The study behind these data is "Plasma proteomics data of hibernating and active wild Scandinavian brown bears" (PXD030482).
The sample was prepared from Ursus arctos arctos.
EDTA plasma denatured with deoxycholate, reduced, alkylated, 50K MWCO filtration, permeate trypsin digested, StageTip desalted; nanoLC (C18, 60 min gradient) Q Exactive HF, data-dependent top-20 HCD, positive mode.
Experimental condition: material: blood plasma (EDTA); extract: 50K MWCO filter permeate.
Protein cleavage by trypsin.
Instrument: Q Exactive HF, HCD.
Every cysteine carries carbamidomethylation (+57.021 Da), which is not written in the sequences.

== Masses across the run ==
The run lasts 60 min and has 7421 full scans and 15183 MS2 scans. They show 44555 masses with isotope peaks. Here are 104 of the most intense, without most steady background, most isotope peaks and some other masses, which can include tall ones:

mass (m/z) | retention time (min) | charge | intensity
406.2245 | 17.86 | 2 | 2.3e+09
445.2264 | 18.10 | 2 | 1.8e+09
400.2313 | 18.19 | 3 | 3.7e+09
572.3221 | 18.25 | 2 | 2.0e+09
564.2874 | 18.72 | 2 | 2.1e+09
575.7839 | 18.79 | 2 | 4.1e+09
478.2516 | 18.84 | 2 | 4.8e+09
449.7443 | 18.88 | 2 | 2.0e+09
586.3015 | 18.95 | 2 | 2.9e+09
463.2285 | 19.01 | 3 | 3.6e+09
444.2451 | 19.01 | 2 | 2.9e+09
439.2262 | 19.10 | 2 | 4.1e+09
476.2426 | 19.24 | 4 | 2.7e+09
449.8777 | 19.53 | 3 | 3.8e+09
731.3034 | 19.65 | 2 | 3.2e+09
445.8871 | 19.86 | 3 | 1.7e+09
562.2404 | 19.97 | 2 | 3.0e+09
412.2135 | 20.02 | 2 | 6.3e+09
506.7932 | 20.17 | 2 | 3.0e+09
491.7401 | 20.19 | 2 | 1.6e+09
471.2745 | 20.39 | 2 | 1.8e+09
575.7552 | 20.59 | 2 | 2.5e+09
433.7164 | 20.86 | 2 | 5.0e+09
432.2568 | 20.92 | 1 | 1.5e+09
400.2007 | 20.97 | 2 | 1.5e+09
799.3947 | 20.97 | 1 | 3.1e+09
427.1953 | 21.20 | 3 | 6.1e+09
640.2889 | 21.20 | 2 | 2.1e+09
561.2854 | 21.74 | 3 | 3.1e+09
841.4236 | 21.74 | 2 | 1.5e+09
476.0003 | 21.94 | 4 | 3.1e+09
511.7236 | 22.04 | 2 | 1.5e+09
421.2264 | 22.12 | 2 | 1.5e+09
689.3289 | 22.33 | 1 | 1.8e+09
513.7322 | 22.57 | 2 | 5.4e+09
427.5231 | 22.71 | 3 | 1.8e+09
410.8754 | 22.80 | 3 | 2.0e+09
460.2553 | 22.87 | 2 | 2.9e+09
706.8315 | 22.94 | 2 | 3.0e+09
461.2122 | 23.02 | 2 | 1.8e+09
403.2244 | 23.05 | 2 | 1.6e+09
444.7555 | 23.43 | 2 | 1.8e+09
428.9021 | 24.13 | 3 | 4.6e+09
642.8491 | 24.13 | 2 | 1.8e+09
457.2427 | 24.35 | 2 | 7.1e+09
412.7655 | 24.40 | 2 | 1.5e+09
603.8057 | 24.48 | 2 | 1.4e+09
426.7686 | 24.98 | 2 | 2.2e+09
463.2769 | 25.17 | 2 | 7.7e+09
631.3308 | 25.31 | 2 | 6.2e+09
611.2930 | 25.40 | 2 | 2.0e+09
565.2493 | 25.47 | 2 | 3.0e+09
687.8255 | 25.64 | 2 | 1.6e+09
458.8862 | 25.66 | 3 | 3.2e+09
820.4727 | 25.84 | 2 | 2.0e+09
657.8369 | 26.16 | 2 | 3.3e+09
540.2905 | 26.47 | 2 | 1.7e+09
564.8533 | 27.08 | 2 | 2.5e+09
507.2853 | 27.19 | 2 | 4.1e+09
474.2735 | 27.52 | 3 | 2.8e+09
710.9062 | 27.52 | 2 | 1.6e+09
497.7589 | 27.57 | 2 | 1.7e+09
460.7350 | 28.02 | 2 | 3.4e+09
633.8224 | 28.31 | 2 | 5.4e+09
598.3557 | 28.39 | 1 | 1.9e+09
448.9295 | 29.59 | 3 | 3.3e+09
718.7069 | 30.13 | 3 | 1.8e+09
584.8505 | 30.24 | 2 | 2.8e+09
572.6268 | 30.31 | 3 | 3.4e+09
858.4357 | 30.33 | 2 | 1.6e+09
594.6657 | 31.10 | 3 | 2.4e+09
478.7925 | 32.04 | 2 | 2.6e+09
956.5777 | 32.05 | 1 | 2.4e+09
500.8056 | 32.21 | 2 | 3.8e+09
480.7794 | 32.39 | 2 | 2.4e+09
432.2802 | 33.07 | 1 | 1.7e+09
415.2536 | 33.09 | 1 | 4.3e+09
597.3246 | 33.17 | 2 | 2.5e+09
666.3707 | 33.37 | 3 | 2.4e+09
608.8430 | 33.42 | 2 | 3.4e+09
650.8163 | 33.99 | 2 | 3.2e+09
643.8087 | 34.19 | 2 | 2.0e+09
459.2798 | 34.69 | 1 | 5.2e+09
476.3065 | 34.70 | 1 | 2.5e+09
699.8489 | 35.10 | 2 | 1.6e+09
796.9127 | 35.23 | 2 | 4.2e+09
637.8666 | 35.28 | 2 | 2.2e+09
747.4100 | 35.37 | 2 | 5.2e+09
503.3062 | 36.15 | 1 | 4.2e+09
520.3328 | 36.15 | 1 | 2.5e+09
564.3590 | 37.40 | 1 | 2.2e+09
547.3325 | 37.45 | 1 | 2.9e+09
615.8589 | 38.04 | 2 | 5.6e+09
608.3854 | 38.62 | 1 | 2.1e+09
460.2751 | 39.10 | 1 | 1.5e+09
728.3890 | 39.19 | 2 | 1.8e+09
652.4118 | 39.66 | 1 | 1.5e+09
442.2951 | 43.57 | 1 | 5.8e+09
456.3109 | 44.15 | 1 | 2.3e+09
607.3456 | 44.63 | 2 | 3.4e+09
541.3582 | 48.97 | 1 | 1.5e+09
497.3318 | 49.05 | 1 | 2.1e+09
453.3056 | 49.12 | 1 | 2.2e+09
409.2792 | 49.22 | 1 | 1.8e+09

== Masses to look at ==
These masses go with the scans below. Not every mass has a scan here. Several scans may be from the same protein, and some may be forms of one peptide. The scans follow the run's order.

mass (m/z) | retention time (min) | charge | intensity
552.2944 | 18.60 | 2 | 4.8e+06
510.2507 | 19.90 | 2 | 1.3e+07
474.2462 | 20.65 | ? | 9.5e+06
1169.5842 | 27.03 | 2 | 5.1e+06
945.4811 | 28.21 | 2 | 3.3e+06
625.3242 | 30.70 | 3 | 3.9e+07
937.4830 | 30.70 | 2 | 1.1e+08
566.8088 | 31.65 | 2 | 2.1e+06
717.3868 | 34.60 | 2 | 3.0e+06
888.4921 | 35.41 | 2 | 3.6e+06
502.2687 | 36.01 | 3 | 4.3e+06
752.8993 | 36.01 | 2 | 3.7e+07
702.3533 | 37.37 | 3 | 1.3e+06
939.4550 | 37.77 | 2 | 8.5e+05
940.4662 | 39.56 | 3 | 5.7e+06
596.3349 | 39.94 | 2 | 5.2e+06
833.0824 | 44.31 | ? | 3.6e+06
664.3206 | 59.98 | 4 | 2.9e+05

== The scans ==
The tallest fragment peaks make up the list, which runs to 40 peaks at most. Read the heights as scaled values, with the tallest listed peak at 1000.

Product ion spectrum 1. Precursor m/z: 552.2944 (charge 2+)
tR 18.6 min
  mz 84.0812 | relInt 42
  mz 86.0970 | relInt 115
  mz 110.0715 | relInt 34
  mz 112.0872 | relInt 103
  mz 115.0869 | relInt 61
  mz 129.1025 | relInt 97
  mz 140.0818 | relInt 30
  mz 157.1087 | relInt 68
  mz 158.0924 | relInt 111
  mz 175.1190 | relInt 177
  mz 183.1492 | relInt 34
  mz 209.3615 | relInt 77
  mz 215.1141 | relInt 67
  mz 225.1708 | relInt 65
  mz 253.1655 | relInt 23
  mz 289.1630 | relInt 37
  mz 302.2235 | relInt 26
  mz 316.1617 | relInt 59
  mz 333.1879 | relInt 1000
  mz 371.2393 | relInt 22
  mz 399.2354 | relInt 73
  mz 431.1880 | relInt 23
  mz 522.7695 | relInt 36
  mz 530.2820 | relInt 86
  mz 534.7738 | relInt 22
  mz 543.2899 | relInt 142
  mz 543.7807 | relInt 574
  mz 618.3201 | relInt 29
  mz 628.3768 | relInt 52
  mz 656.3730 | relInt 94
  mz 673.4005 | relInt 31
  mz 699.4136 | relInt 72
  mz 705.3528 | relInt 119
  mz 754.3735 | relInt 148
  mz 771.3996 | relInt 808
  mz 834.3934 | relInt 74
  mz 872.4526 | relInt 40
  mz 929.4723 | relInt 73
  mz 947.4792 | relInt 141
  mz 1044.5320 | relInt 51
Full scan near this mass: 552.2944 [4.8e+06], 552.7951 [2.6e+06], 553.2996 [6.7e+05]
Rank 1: RLESGIDTGR - almost certain
Protein: Ig mu chain C region (IGHM, A0A452RQZ0, Ursus americanus)
Identified fragments: 86.0970 [immonium L/I]; 112.0872 [immonium R-NH3]; 157.1087 [y1-H2O]; 158.0924 [y1-NH3]; 175.1190 [y1]; 215.1141 [y2-NH3]; 253.1655 [b2-NH3]; 316.1617 [y3-NH3]; 333.1879 [y3]; 371.2393 [a3]; 399.2354 [b3]; 431.1880 [y4-NH3]; 543.2899 [b5]; 543.7807 [prec-NH3++]; 618.3201 [y6]; 628.3768 [a6]; 656.3730 [b6]; 705.3528 [y7]; 754.3735 [b7-NH3]; 771.3996 [b7]; 834.3934 [y8]; 872.4526 [b8]; 929.4723 [b9]; 947.4792 [y9]

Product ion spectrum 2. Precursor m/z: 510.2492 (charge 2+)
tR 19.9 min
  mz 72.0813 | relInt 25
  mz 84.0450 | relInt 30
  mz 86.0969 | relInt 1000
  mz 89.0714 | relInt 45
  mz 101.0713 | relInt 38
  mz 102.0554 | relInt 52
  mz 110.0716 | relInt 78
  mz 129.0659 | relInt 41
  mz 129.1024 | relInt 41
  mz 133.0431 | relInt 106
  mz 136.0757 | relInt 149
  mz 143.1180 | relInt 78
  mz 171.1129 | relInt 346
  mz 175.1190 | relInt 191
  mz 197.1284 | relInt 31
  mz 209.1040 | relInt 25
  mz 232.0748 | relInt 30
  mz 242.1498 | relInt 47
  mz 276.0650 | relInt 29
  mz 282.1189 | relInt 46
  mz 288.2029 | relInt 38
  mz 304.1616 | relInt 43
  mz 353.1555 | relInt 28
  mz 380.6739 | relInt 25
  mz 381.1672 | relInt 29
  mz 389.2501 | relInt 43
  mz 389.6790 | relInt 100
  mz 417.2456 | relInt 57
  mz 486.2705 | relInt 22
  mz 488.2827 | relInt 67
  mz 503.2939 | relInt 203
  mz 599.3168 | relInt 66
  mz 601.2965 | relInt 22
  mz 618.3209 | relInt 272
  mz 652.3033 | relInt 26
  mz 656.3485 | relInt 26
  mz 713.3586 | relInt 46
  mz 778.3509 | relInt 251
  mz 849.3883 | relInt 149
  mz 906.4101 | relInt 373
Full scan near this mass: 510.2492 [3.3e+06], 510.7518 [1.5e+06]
Rank 1: LGACDNTLR - almost certain
Protein: Antithrombin-III (SERPINC1, A0A452RZB4, Ursus americanus)
Identified fragments: 86.0969 [immonium L/I]; 101.0713 [int(GA-CO)]; 129.0659 [int(GA)]; 133.0431 [immonium C(cam)]; 143.1180 [a2]; 171.1129 [b2]; 175.1190 [y1]; 232.0748 [int(AC)]; 242.1498 [b3]; 276.0650 [int(CD)]; 288.2029 [y2]; 380.6739 [y6-H2O++]; 381.1672 [y6-NH3++]; 389.2501 [y3]; 389.6790 [y6++]; 486.2705 [y4-NH3]; 503.2939 [y4]; 601.2965 [y5-NH3]; 618.3209 [y5]; 778.3509 [y6]; 849.3883 [y7]; 906.4101 [y8]

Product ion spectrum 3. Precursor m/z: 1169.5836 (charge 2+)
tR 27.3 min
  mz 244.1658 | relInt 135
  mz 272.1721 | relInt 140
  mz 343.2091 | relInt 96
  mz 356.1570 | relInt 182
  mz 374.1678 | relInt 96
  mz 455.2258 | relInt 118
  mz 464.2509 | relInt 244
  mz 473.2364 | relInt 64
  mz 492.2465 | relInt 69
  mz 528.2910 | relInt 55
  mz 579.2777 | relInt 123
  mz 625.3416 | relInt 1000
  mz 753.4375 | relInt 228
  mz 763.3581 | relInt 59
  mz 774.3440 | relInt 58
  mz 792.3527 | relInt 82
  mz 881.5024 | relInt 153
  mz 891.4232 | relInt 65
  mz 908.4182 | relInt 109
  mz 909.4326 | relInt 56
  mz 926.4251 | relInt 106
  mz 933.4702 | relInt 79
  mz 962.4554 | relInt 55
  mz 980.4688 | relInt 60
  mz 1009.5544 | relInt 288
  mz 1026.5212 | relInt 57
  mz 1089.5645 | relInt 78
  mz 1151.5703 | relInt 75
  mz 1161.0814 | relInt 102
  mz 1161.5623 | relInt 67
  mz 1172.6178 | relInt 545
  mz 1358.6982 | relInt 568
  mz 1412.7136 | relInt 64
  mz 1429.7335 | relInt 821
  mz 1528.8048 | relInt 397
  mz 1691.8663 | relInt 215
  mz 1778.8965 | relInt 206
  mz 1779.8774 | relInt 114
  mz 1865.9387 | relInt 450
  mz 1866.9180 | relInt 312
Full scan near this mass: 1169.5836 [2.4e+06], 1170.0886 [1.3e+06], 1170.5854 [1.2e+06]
Rank 1: ASQSVSSYVAWYQQKPGQAPR - almost certain
Protein: Ig-like domain-containing protein (A0A452TS96, Ursus maritimus)
Identified fragments: 272.1721 [y2]; 343.2091 [y3]; 356.1570 [b4-H2O]; 374.1678 [b4]; 455.2258 [b5-H2O]; 473.2364 [b5]; 528.2910 [y5]; 625.3416 [y6]; 753.4375 [y7]; 792.3527 [b8-H2O]; 881.5024 [y8]; 891.4232 [b9-H2O]; 909.4326 [b9]; 933.4702 [y16++]; 962.4554 [b10-H2O]; 980.4688 [b10]; 1009.5544 [y9]; 1026.5212 [y18++]; 1161.0814 [prec-NH3++]; 1172.6178 [y10]; 1358.6982 [y11]; 1412.7136 [y12-NH3]; 1429.7335 [y12]; 1528.8048 [y13]; 1691.8663 [y14]; 1778.8965 [y15]; 1865.9387 [y16]

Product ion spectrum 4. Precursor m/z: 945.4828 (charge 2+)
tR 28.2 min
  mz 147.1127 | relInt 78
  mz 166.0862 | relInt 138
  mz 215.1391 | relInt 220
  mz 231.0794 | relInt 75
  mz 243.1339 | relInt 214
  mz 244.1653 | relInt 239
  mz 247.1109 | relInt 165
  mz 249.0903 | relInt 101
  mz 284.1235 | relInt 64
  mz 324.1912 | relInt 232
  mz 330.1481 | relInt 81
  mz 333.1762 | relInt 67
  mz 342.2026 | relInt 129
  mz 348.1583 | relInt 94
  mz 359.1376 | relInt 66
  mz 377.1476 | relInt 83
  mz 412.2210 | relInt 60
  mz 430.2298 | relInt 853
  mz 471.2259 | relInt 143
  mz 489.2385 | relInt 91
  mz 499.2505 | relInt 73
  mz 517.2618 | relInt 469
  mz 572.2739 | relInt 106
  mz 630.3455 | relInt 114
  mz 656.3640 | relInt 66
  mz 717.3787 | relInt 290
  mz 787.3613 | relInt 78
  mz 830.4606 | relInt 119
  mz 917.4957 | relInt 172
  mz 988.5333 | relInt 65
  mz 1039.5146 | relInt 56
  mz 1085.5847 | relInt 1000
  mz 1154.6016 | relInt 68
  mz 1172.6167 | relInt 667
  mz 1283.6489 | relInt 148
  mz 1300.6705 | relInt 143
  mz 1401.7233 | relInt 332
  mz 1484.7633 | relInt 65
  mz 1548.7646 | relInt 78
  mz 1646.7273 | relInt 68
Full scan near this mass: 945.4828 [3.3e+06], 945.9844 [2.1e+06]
Rank 1: EIVM[+15.9949]TQSPASLSLSPGEK - almost certain
Protein: Ig-like domain-containing protein (A0A452TS96, Ursus maritimus)
Identified fragments: 147.1127 [y1]; 215.1391 [a2]; 231.0794 [int(M[+15.9949]T-H2O)]; 243.1339 [b2]; 247.1109 [int(VM[+15.9949])]; 249.0903 [int(M[+15.9949]T)]; 284.1235 [int(PGE)]; 324.1912 [b3-H2O]; 330.1481 [int(VM[+15.9949]T-H2O)]; 333.1762 [y3]; 342.2026 [b3]; 348.1583 [int(VM[+15.9949]T)]; 359.1376 [int(M[+15.9949]TQ-H2O)]; 377.1476 [int(M[+15.9949]TQ)]; 412.2210 [y4-H2O]; 430.2298 [y4]; 471.2259 [b4-H2O]; 489.2385 [b4]; 499.2505 [y5-H2O]; 517.2618 [y5]; 572.2739 [b5-H2O]; 630.3455 [y6]; 717.3787 [y7]; 787.3613 [b7-H2O]; 830.4606 [y8]; 917.4957 [y9]; 988.5333 [y10]; 1085.5847 [y11]; 1154.6016 [y12-H2O]; 1172.6167 [y12]; 1283.6489 [y13-NH3]; 1300.6705 [y13]; 1401.7233 [y14]; 1484.7633 [y15-CH4SO]; 1548.7646 [y15]

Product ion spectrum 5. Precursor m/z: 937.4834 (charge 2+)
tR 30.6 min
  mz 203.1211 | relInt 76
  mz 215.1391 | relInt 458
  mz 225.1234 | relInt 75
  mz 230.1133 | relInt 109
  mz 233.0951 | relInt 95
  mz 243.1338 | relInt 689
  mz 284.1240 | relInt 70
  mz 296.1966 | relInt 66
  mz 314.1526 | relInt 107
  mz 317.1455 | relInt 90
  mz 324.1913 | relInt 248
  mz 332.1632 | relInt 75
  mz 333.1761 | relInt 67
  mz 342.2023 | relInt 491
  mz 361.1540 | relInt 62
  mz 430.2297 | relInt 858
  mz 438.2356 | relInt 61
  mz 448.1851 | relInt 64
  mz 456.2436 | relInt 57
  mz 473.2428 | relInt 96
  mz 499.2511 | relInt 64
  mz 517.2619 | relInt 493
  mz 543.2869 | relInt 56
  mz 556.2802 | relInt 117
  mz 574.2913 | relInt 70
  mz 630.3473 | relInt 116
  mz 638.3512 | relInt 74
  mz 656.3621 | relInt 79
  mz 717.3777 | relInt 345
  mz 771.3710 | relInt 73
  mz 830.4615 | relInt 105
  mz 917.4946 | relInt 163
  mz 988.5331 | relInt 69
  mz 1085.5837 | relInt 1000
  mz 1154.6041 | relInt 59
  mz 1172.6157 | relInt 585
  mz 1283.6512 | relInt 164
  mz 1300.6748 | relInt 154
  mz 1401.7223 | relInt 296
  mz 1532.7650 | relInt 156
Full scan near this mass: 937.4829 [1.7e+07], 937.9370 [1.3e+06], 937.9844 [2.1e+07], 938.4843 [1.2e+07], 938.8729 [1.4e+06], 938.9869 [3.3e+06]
Relative to scan 4, the neutral mass is about 16.00 Da lighter. Recurring here: scan 4's y7, y8, y9, y10, y11, y12, y13 and y14. Moved by the same mass: that scan's b4 to 473.2428, y15 to 1532.7650.
Rank 1: EIVMTQSPASLSLSPGEK - almost certain
Protein: Ig-like domain-containing protein (A0A452TS96, Ursus maritimus)
Identified fragments: 215.1391 [a2]; 225.1234 [b2-H2O]; 230.1133 [int(TQ)]; 233.0951 [int(MT)]; 243.1338 [b2]; 284.1240 [int(PGE)]; 314.1526 [int(VMT-H2O)]; 317.1455 [int(TQS)]; 324.1913 [b3-H2O]; 332.1632 [int(VMT)]; 333.1761 [y3]; 342.2023 [b3]; 361.1540 [int(MTQ)]; 430.2297 [y4]; 448.1851 [int(MTQS)]; 456.2436 [int(PASLS)]; 473.2428 [b4]; 499.2511 [y5-H2O]; 517.2619 [y5]; 556.2802 [b5-H2O]; 574.2913 [b5]; 630.3473 [y6]; 717.3777 [y7]; 771.3710 [b7-H2O]; 830.4615 [y8]; 917.4946 [y9]; 988.5331 [y10]; 1085.5837 [y11]; 1154.6041 [y12-H2O]; 1172.6157 [y12]; 1283.6512 [y13-NH3]; 1300.6748 [y13]; 1401.7223 [y14]; 1532.7650 [y15]

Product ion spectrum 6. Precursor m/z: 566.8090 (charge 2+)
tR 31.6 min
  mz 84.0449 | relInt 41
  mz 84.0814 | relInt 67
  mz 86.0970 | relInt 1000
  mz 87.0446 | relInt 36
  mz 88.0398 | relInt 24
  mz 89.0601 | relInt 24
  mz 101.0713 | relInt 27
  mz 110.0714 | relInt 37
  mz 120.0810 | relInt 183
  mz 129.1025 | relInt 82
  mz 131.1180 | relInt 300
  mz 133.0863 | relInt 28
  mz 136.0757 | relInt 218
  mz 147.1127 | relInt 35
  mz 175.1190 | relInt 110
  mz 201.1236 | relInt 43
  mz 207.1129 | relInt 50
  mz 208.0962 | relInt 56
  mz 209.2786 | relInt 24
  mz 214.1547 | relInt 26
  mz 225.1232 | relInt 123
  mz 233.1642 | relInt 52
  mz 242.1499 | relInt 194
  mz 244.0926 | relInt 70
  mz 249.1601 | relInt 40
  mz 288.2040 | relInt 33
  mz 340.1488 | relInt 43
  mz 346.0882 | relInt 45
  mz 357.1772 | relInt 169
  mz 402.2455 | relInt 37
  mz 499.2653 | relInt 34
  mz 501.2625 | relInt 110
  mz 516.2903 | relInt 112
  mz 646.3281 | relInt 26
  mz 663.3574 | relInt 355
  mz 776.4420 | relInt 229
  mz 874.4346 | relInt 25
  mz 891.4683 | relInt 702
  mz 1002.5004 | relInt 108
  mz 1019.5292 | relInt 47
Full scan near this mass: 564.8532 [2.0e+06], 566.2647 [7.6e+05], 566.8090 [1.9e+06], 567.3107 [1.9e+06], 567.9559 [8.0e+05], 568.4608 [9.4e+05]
Rank 1: LQDIFNNLR - almost certain
Protein: Apolipoprotein B-100 (APOB, A0A8M1F8I6, Ursus maritimus)
Identified fragments: 84.0449 [immonium Q-NH3]; 86.0970 [immonium L/I]; 88.0398 [immonium D]; 101.0713 [immonium Q]; 120.0810 [immonium F]; 175.1190 [y1]; 214.1547 [a2]; 225.1232 [b2-NH3]; 242.1499 [b2]; 244.0926 [int(QD)]; 288.2040 [y2]; 340.1488 [b3-NH3]; 357.1772 [b3]; 402.2455 [y3]; 499.2653 [y4-NH3]; 501.2625 [y8-H2O++]; 516.2903 [y4]; 646.3281 [y5-NH3]; 663.3574 [y5]; 776.4420 [y6]; 874.4346 [y7-NH3]; 891.4683 [y7]; 1002.5004 [y8-NH3]; 1019.5292 [y8]

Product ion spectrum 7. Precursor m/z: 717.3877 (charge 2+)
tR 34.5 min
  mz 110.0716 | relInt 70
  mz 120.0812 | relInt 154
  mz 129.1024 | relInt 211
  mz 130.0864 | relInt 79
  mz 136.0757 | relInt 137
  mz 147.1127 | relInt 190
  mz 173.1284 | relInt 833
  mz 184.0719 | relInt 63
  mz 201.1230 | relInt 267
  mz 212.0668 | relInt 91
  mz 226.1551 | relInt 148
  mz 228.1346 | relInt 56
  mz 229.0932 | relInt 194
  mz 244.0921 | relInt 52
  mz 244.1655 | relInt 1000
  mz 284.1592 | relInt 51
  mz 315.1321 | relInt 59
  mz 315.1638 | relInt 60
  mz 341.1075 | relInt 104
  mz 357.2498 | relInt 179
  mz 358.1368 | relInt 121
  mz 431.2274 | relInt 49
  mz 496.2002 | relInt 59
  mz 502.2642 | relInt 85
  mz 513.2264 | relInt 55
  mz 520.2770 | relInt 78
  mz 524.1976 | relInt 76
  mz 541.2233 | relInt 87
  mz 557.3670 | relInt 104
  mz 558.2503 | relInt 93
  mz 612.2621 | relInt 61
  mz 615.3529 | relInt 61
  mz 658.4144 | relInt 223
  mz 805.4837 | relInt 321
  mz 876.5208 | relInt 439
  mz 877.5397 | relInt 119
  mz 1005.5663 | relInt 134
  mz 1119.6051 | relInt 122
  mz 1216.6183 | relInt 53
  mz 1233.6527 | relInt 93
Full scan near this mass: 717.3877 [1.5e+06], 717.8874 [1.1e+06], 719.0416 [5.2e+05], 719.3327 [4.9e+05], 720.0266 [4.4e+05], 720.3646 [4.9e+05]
Rank 1: SLNNEAFTSLLPK - almost certain
Protein: Apolipoprotein B-100 (APOB, A0A8M1F8I6, Ursus maritimus)
Identified fragments: 120.0812 [immonium F]; 129.1024 [y1-H2O]; 130.0864 [y1-NH3]; 147.1127 [y1]; 173.1284 [a2]; 201.1230 [b2]; 226.1551 [y2-H2O]; 228.1346 [int(LN)]; 229.0932 [int(NN)]; 244.0921 [int(NE)]; 244.1655 [y2]; 315.1321 [int(NEA)]; 315.1638 [b3]; 357.2498 [y3]; 358.1368 [int(NNE)]; 541.2233 [b5-NH3]; 557.3670 [y5]; 558.2503 [b5]; 612.2621 [b6-NH3]; 658.4144 [y6]; 805.4837 [y7]; 876.5208 [y8]; 1005.5663 [y9]; 1119.6051 [y10]; 1216.6183 [y11-NH3]; 1233.6527 [y11]

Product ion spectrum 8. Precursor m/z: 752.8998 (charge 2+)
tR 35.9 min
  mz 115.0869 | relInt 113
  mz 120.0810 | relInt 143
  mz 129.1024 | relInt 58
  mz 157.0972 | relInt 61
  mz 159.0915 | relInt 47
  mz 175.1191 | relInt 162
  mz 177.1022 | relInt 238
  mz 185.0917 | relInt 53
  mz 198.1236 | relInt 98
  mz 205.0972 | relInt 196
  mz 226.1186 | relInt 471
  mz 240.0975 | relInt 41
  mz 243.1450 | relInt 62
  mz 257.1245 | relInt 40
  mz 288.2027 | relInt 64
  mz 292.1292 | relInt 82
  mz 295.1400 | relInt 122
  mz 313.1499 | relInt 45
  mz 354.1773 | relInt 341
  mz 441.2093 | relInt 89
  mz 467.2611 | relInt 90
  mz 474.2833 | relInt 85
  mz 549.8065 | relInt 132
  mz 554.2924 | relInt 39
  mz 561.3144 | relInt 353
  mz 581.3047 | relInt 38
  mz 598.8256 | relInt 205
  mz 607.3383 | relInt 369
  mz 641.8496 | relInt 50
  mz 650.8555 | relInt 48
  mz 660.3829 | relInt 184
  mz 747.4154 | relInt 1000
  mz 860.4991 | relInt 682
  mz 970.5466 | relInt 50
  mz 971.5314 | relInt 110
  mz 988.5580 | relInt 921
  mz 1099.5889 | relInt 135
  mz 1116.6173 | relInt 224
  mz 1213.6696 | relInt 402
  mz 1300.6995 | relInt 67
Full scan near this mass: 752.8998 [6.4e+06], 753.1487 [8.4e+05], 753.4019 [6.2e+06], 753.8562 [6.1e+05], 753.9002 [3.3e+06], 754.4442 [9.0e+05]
Rank 1: GFSPQQISVSWLR - almost certain
Protein: Ig mu chain C region (IGHM, A0A452RQZ0, Ursus americanus)
Identified fragments: 120.0810 [immonium F]; 157.0972 [int(SP-CO)]; 159.0915 [immonium W]; 175.1191 [y1]; 177.1022 [a2]; 185.0917 [int(SP)]; 198.1236 [int(PQ-CO)]; 205.0972 [b2]; 226.1186 [int(PQ)]; 257.1245 [int(QQ)]; 288.2027 [y2]; 292.1292 [b3]; 295.1400 [int(SPQ-H2O)]; 313.1499 [int(SPQ)]; 354.1773 [int(PQQ)]; 441.2093 [int(SPQQ)]; 467.2611 [int(PQQI)]; 474.2833 [y3]; 549.8065 [y9-H2O++]; 554.2924 [int(PQQIS)]; 561.3144 [y4]; 598.8256 [y10-NH3++]; 607.3383 [y10++]; 641.8496 [y11-H2O++]; 650.8555 [y11++]; 660.3829 [y5]; 747.4154 [y6]; 860.4991 [y7]; 970.5466 [y8-H2O]; 971.5314 [y8-NH3]; 988.5580 [y8]; 1099.5889 [y9-NH3]; 1116.6173 [y9]; 1213.6696 [y10]; 1300.6995 [y11]

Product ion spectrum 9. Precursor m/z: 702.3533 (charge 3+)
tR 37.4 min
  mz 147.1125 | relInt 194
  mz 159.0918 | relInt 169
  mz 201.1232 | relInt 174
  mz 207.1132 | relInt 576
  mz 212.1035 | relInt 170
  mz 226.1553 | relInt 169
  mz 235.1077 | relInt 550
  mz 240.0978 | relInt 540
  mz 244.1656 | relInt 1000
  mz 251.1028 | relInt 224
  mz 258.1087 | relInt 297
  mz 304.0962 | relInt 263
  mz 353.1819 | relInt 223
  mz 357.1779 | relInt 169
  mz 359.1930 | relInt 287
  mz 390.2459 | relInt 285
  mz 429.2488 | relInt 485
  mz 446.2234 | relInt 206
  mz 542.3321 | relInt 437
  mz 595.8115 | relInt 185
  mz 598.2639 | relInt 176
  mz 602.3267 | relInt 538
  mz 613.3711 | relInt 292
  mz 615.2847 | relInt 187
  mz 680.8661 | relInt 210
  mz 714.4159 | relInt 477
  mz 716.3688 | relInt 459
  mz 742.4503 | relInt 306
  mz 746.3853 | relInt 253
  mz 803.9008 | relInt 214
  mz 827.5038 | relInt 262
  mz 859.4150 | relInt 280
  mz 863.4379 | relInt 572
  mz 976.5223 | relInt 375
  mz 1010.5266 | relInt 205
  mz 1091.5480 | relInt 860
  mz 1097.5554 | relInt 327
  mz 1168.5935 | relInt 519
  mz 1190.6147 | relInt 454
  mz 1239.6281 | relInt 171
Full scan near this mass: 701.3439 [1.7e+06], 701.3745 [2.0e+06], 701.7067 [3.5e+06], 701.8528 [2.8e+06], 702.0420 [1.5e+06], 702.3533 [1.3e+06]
Rank 1: EQLQDMGLVDLFNPDKSR - highly likely
Protein: Antithrombin-III (SERPINC1, A0A452RZB4, Ursus americanus)
Identified fragments: 212.1035 [int(NP)]; 240.0978 [b2-H2O]; 258.1087 [b2]; 304.0962 [int(DMG)]; 353.1819 [b3-H2O]; 357.1779 [int(LQD)]; 390.2459 [y3]; 595.8115 [y10++]; 602.3267 [y5]; 680.8661 [y12++]; 716.3688 [y6]; 746.3853 [y13++]; 803.9008 [y14++]; 859.4150 [y15-NH3++]; 863.4379 [y7]; 976.5223 [y8]; 1091.5480 [y9]; 1190.6147 [y10]

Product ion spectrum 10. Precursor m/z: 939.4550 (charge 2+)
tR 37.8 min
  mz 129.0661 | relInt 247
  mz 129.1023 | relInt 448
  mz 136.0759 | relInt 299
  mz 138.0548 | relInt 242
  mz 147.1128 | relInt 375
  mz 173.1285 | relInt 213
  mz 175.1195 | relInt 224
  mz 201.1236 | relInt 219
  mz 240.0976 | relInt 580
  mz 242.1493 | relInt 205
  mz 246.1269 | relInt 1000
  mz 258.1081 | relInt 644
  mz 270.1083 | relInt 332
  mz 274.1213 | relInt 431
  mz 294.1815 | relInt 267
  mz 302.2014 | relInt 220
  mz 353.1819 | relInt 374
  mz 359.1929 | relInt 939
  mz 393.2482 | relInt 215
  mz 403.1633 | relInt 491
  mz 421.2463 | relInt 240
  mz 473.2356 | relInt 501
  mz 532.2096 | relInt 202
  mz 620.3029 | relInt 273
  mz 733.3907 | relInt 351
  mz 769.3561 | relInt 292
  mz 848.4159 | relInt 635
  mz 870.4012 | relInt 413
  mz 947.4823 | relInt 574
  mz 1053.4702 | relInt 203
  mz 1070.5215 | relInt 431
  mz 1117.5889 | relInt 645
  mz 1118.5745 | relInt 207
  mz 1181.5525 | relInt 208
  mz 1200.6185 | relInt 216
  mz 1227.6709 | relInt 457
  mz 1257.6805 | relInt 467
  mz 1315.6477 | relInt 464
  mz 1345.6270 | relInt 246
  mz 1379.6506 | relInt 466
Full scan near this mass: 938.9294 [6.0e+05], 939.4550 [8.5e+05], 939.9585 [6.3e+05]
Rank 1: EQLQDM[+15.9949]GLVDLFNPDK - almost certain
Protein: Antithrombin-III (SERPINC1, A0A452RZB4, Ursus americanus)
Identified fragments: 129.1023 [y1-H2O]; 147.1128 [y1]; 240.0976 [b2-H2O]; 242.1493 [int(QL)]; 258.1081 [b2]; 353.1819 [b3-H2O]; 359.1929 [y3]; 473.2356 [y4]; 620.3029 [y5]; 733.3907 [y6]; 848.4159 [y7]; 947.4823 [y8]; 1117.5889 [y10]; 1200.6185 [y11-CH4SO]; 1315.6477 [y12-CH4SO]; 1379.6506 [y12]

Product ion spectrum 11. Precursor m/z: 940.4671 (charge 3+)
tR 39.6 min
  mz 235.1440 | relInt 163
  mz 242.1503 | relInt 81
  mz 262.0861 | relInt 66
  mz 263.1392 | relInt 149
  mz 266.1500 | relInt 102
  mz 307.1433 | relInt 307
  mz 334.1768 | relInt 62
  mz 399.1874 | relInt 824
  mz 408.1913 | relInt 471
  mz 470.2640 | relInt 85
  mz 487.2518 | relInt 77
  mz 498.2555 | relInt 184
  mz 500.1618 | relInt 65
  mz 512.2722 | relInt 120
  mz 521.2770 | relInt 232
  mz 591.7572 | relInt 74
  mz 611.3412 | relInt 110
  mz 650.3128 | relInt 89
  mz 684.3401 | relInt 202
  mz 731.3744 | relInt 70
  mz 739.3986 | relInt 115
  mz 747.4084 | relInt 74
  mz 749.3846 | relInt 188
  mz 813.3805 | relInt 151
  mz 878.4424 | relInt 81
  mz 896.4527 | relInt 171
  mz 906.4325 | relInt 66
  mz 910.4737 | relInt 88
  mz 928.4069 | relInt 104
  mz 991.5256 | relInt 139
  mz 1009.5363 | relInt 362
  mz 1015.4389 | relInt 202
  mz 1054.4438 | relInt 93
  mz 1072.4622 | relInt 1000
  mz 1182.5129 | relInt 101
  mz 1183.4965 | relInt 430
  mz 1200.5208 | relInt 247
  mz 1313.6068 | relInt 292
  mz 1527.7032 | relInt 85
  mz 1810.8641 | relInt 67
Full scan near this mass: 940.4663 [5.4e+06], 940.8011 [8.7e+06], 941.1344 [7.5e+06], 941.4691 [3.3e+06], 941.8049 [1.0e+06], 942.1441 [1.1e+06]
Rank 1: YVATSQVFLPSVDVLQGSDEYLTCK - almost certain
Protein: Ig mu chain C region (IGHM, A0A452RQZ0, Ursus americanus)
Identified fragments: 235.1440 [a2]; 242.1503 [int(LQ)]; 262.0861 [int(TC)]; 263.1392 [b2]; 307.1433 [y2]; 334.1768 [b3]; 399.1874 [int(PSVD)]; 408.1913 [y3]; 498.2555 [int(PSVDV)]; 521.2770 [y4]; 591.7572 [y10-H2O++]; 611.3412 [int(PSVDVL)]; 650.3128 [b6]; 684.3401 [y5]; 731.3744 [b7-H2O]; 749.3846 [b7]; 813.3805 [y6]; 878.4424 [b8-H2O]; 896.4527 [b8]; 928.4069 [y7]; 991.5256 [b9-H2O]; 1009.5363 [b9]; 1015.4389 [y8]; 1054.4438 [y9-H2O]; 1072.4622 [y9]; 1182.5129 [y10-H2O]; 1183.4965 [y10-NH3]; 1200.5208 [y10]; 1313.6068 [y11]; 1527.7032 [y13]; 1810.8641 [y16]

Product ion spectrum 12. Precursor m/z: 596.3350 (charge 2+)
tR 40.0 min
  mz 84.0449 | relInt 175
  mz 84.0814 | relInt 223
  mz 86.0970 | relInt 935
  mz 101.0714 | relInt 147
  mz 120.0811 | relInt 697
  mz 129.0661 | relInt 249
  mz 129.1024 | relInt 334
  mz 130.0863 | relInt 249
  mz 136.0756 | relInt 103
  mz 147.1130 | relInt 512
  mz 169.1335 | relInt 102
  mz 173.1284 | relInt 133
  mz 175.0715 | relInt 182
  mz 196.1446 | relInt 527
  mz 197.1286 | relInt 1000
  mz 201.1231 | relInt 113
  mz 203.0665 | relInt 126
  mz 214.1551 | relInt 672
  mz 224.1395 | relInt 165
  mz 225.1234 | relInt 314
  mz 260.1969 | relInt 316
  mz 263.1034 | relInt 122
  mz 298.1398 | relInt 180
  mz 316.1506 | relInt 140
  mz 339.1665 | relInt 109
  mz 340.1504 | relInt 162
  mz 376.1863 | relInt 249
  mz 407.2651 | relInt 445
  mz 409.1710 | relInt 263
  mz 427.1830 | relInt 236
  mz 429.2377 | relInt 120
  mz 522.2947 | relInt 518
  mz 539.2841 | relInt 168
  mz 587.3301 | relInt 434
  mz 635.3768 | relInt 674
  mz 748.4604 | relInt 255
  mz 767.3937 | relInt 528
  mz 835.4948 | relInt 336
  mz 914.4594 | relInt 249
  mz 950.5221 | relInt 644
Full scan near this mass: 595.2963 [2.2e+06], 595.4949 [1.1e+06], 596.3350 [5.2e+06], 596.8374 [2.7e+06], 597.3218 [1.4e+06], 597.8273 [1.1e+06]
Rank 1: QIDSLIDFLK - almost certain
Protein: Apolipoprotein B-100 (APOB, A0A8M1F8I6, Ursus maritimus)
Identified fragments: 84.0449 [immonium Q-NH3]; 84.0814 [immonium K-NH3]; 86.0970 [immonium L/I]; 101.0714 [a1]; 120.0811 [immonium F]; 129.1024 [y1-H2O]; 130.0863 [y1-NH3]; 147.1130 [y1]; 173.1284 [int(SL-CO)]; 175.0715 [int(DS-CO)]; 201.1231 [int(SL)]; 203.0665 [int(DS)]; 214.1551 [a2]; 224.1395 [b2-H2O]; 225.1234 [b2-NH3]; 260.1969 [y2]; 263.1034 [int(DF)]; 298.1398 [int(IDS-H2O)]; 316.1506 [int(IDS)]; 339.1665 [b3-H2O]; 340.1504 [b3-NH3]; 376.1863 [int(IDF)]; 407.2651 [y3]; 427.1830 [b4-NH3]; 429.2377 [int(IDSL)]; 522.2947 [y4]; 539.2841 [b5-H2O]; 587.3301 [prec-H2O++]; 635.3768 [y5]; 748.4604 [y6]; 767.3937 [b7-H2O]; 835.4948 [y7]; 914.4594 [b8-H2O]; 950.5221 [y8]

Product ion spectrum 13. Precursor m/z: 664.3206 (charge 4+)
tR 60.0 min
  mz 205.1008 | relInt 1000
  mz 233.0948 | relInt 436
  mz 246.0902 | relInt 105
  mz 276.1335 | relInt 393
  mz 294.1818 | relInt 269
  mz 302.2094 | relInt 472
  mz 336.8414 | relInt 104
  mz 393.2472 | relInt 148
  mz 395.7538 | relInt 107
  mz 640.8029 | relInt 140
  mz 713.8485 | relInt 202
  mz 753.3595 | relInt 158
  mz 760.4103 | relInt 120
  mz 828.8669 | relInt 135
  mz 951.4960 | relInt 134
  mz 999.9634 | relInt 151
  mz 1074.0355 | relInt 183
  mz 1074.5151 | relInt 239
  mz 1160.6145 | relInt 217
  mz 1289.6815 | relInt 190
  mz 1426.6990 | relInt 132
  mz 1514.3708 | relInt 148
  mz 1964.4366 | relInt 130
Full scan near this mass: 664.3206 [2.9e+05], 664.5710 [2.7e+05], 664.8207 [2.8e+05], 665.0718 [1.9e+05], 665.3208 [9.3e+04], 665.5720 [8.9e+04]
Rank 1: TMFQMNTNLFHETGLEMHVVFK - highly likely
Protein: Apolipoprotein B-100 (APOB, A0A8M1F8I6, Ursus maritimus)
Identified fragments: 205.1008 [a2]; 233.0948 [b2]; 246.0902 [int(MN)]; 276.1335 [int(FQ)]; 294.1818 [y2]; 393.2472 [y3]; 713.8485 [y12++]; 760.4103 [y6]; 951.4960 [y16++]; 1074.0355 [y18++]; 1160.6145 [y10]; 1289.6815 [y11]; 1426.6990 [y12]

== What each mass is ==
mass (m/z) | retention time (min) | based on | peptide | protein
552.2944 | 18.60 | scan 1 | RLESGIDTGR | IGHM
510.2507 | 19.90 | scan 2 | LGACDNTLR | SERPINC1
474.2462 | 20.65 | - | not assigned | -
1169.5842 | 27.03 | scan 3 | ASQSVSSYVAWYQQKPGQAPR | Ig-like domain-containing protein (A0A452TS96)
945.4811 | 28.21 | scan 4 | EIVM[+15.9949]TQSPASLSLSPGEK | Ig-like domain-containing protein (A0A452TS96)
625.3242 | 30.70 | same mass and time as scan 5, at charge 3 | EIVMTQSPASLSLSPGEK | Ig-like domain-containing protein (A0A452TS96)
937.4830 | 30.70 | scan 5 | EIVMTQSPASLSLSPGEK | Ig-like domain-containing protein (A0A452TS96)
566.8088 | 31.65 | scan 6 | LQDIFNNLR | APOB
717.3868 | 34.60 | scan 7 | SLNNEAFTSLLPK | APOB
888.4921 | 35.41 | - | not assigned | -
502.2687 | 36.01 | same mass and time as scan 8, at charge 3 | GFSPQQISVSWLR | IGHM
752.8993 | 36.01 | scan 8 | GFSPQQISVSWLR | IGHM
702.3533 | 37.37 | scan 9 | EQLQDMGLVDLFNPDKSR | SERPINC1
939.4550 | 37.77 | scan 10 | EQLQDM[+15.9949]GLVDLFNPDK | SERPINC1
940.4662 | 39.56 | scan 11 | YVATSQVFLPSVDVLQGSDEYLTCK | IGHM
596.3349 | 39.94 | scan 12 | QIDSLIDFLK | APOB
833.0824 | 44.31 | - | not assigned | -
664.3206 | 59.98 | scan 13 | TMFQMNTNLFHETGLEMHVVFK | APOB

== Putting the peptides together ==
- Scans 1, 8 and 11: 3 peptides of Ig mu chain C region (IGHM, A0A452RQZ0, Ursus americanus). These scans cover residues 42-66, 116-128 and 132-141 of its 480 residues.
- Scans 2, 9 and 10: 3 peptides of Antithrombin-III (SERPINC1, A0A452RZB4, Ursus americanus). These scans cover residues 125-133 and 366-383 of its 465 residues.
- Scans 3, 4 and 5: 2 peptides of Ig-like domain-containing protein (A0A452TS96, Ursus maritimus). These scans cover residues 1-18 and 25-45 of its 97 residues.
- Scans 6, 7, 12 and 13: 4 peptides of Apolipoprotein B-100 (APOB, A0A8M1F8I6, Ursus maritimus). These scans cover residues 350-362, 890-911, 4059-4068 and 4160-4168 of its 4441 residues.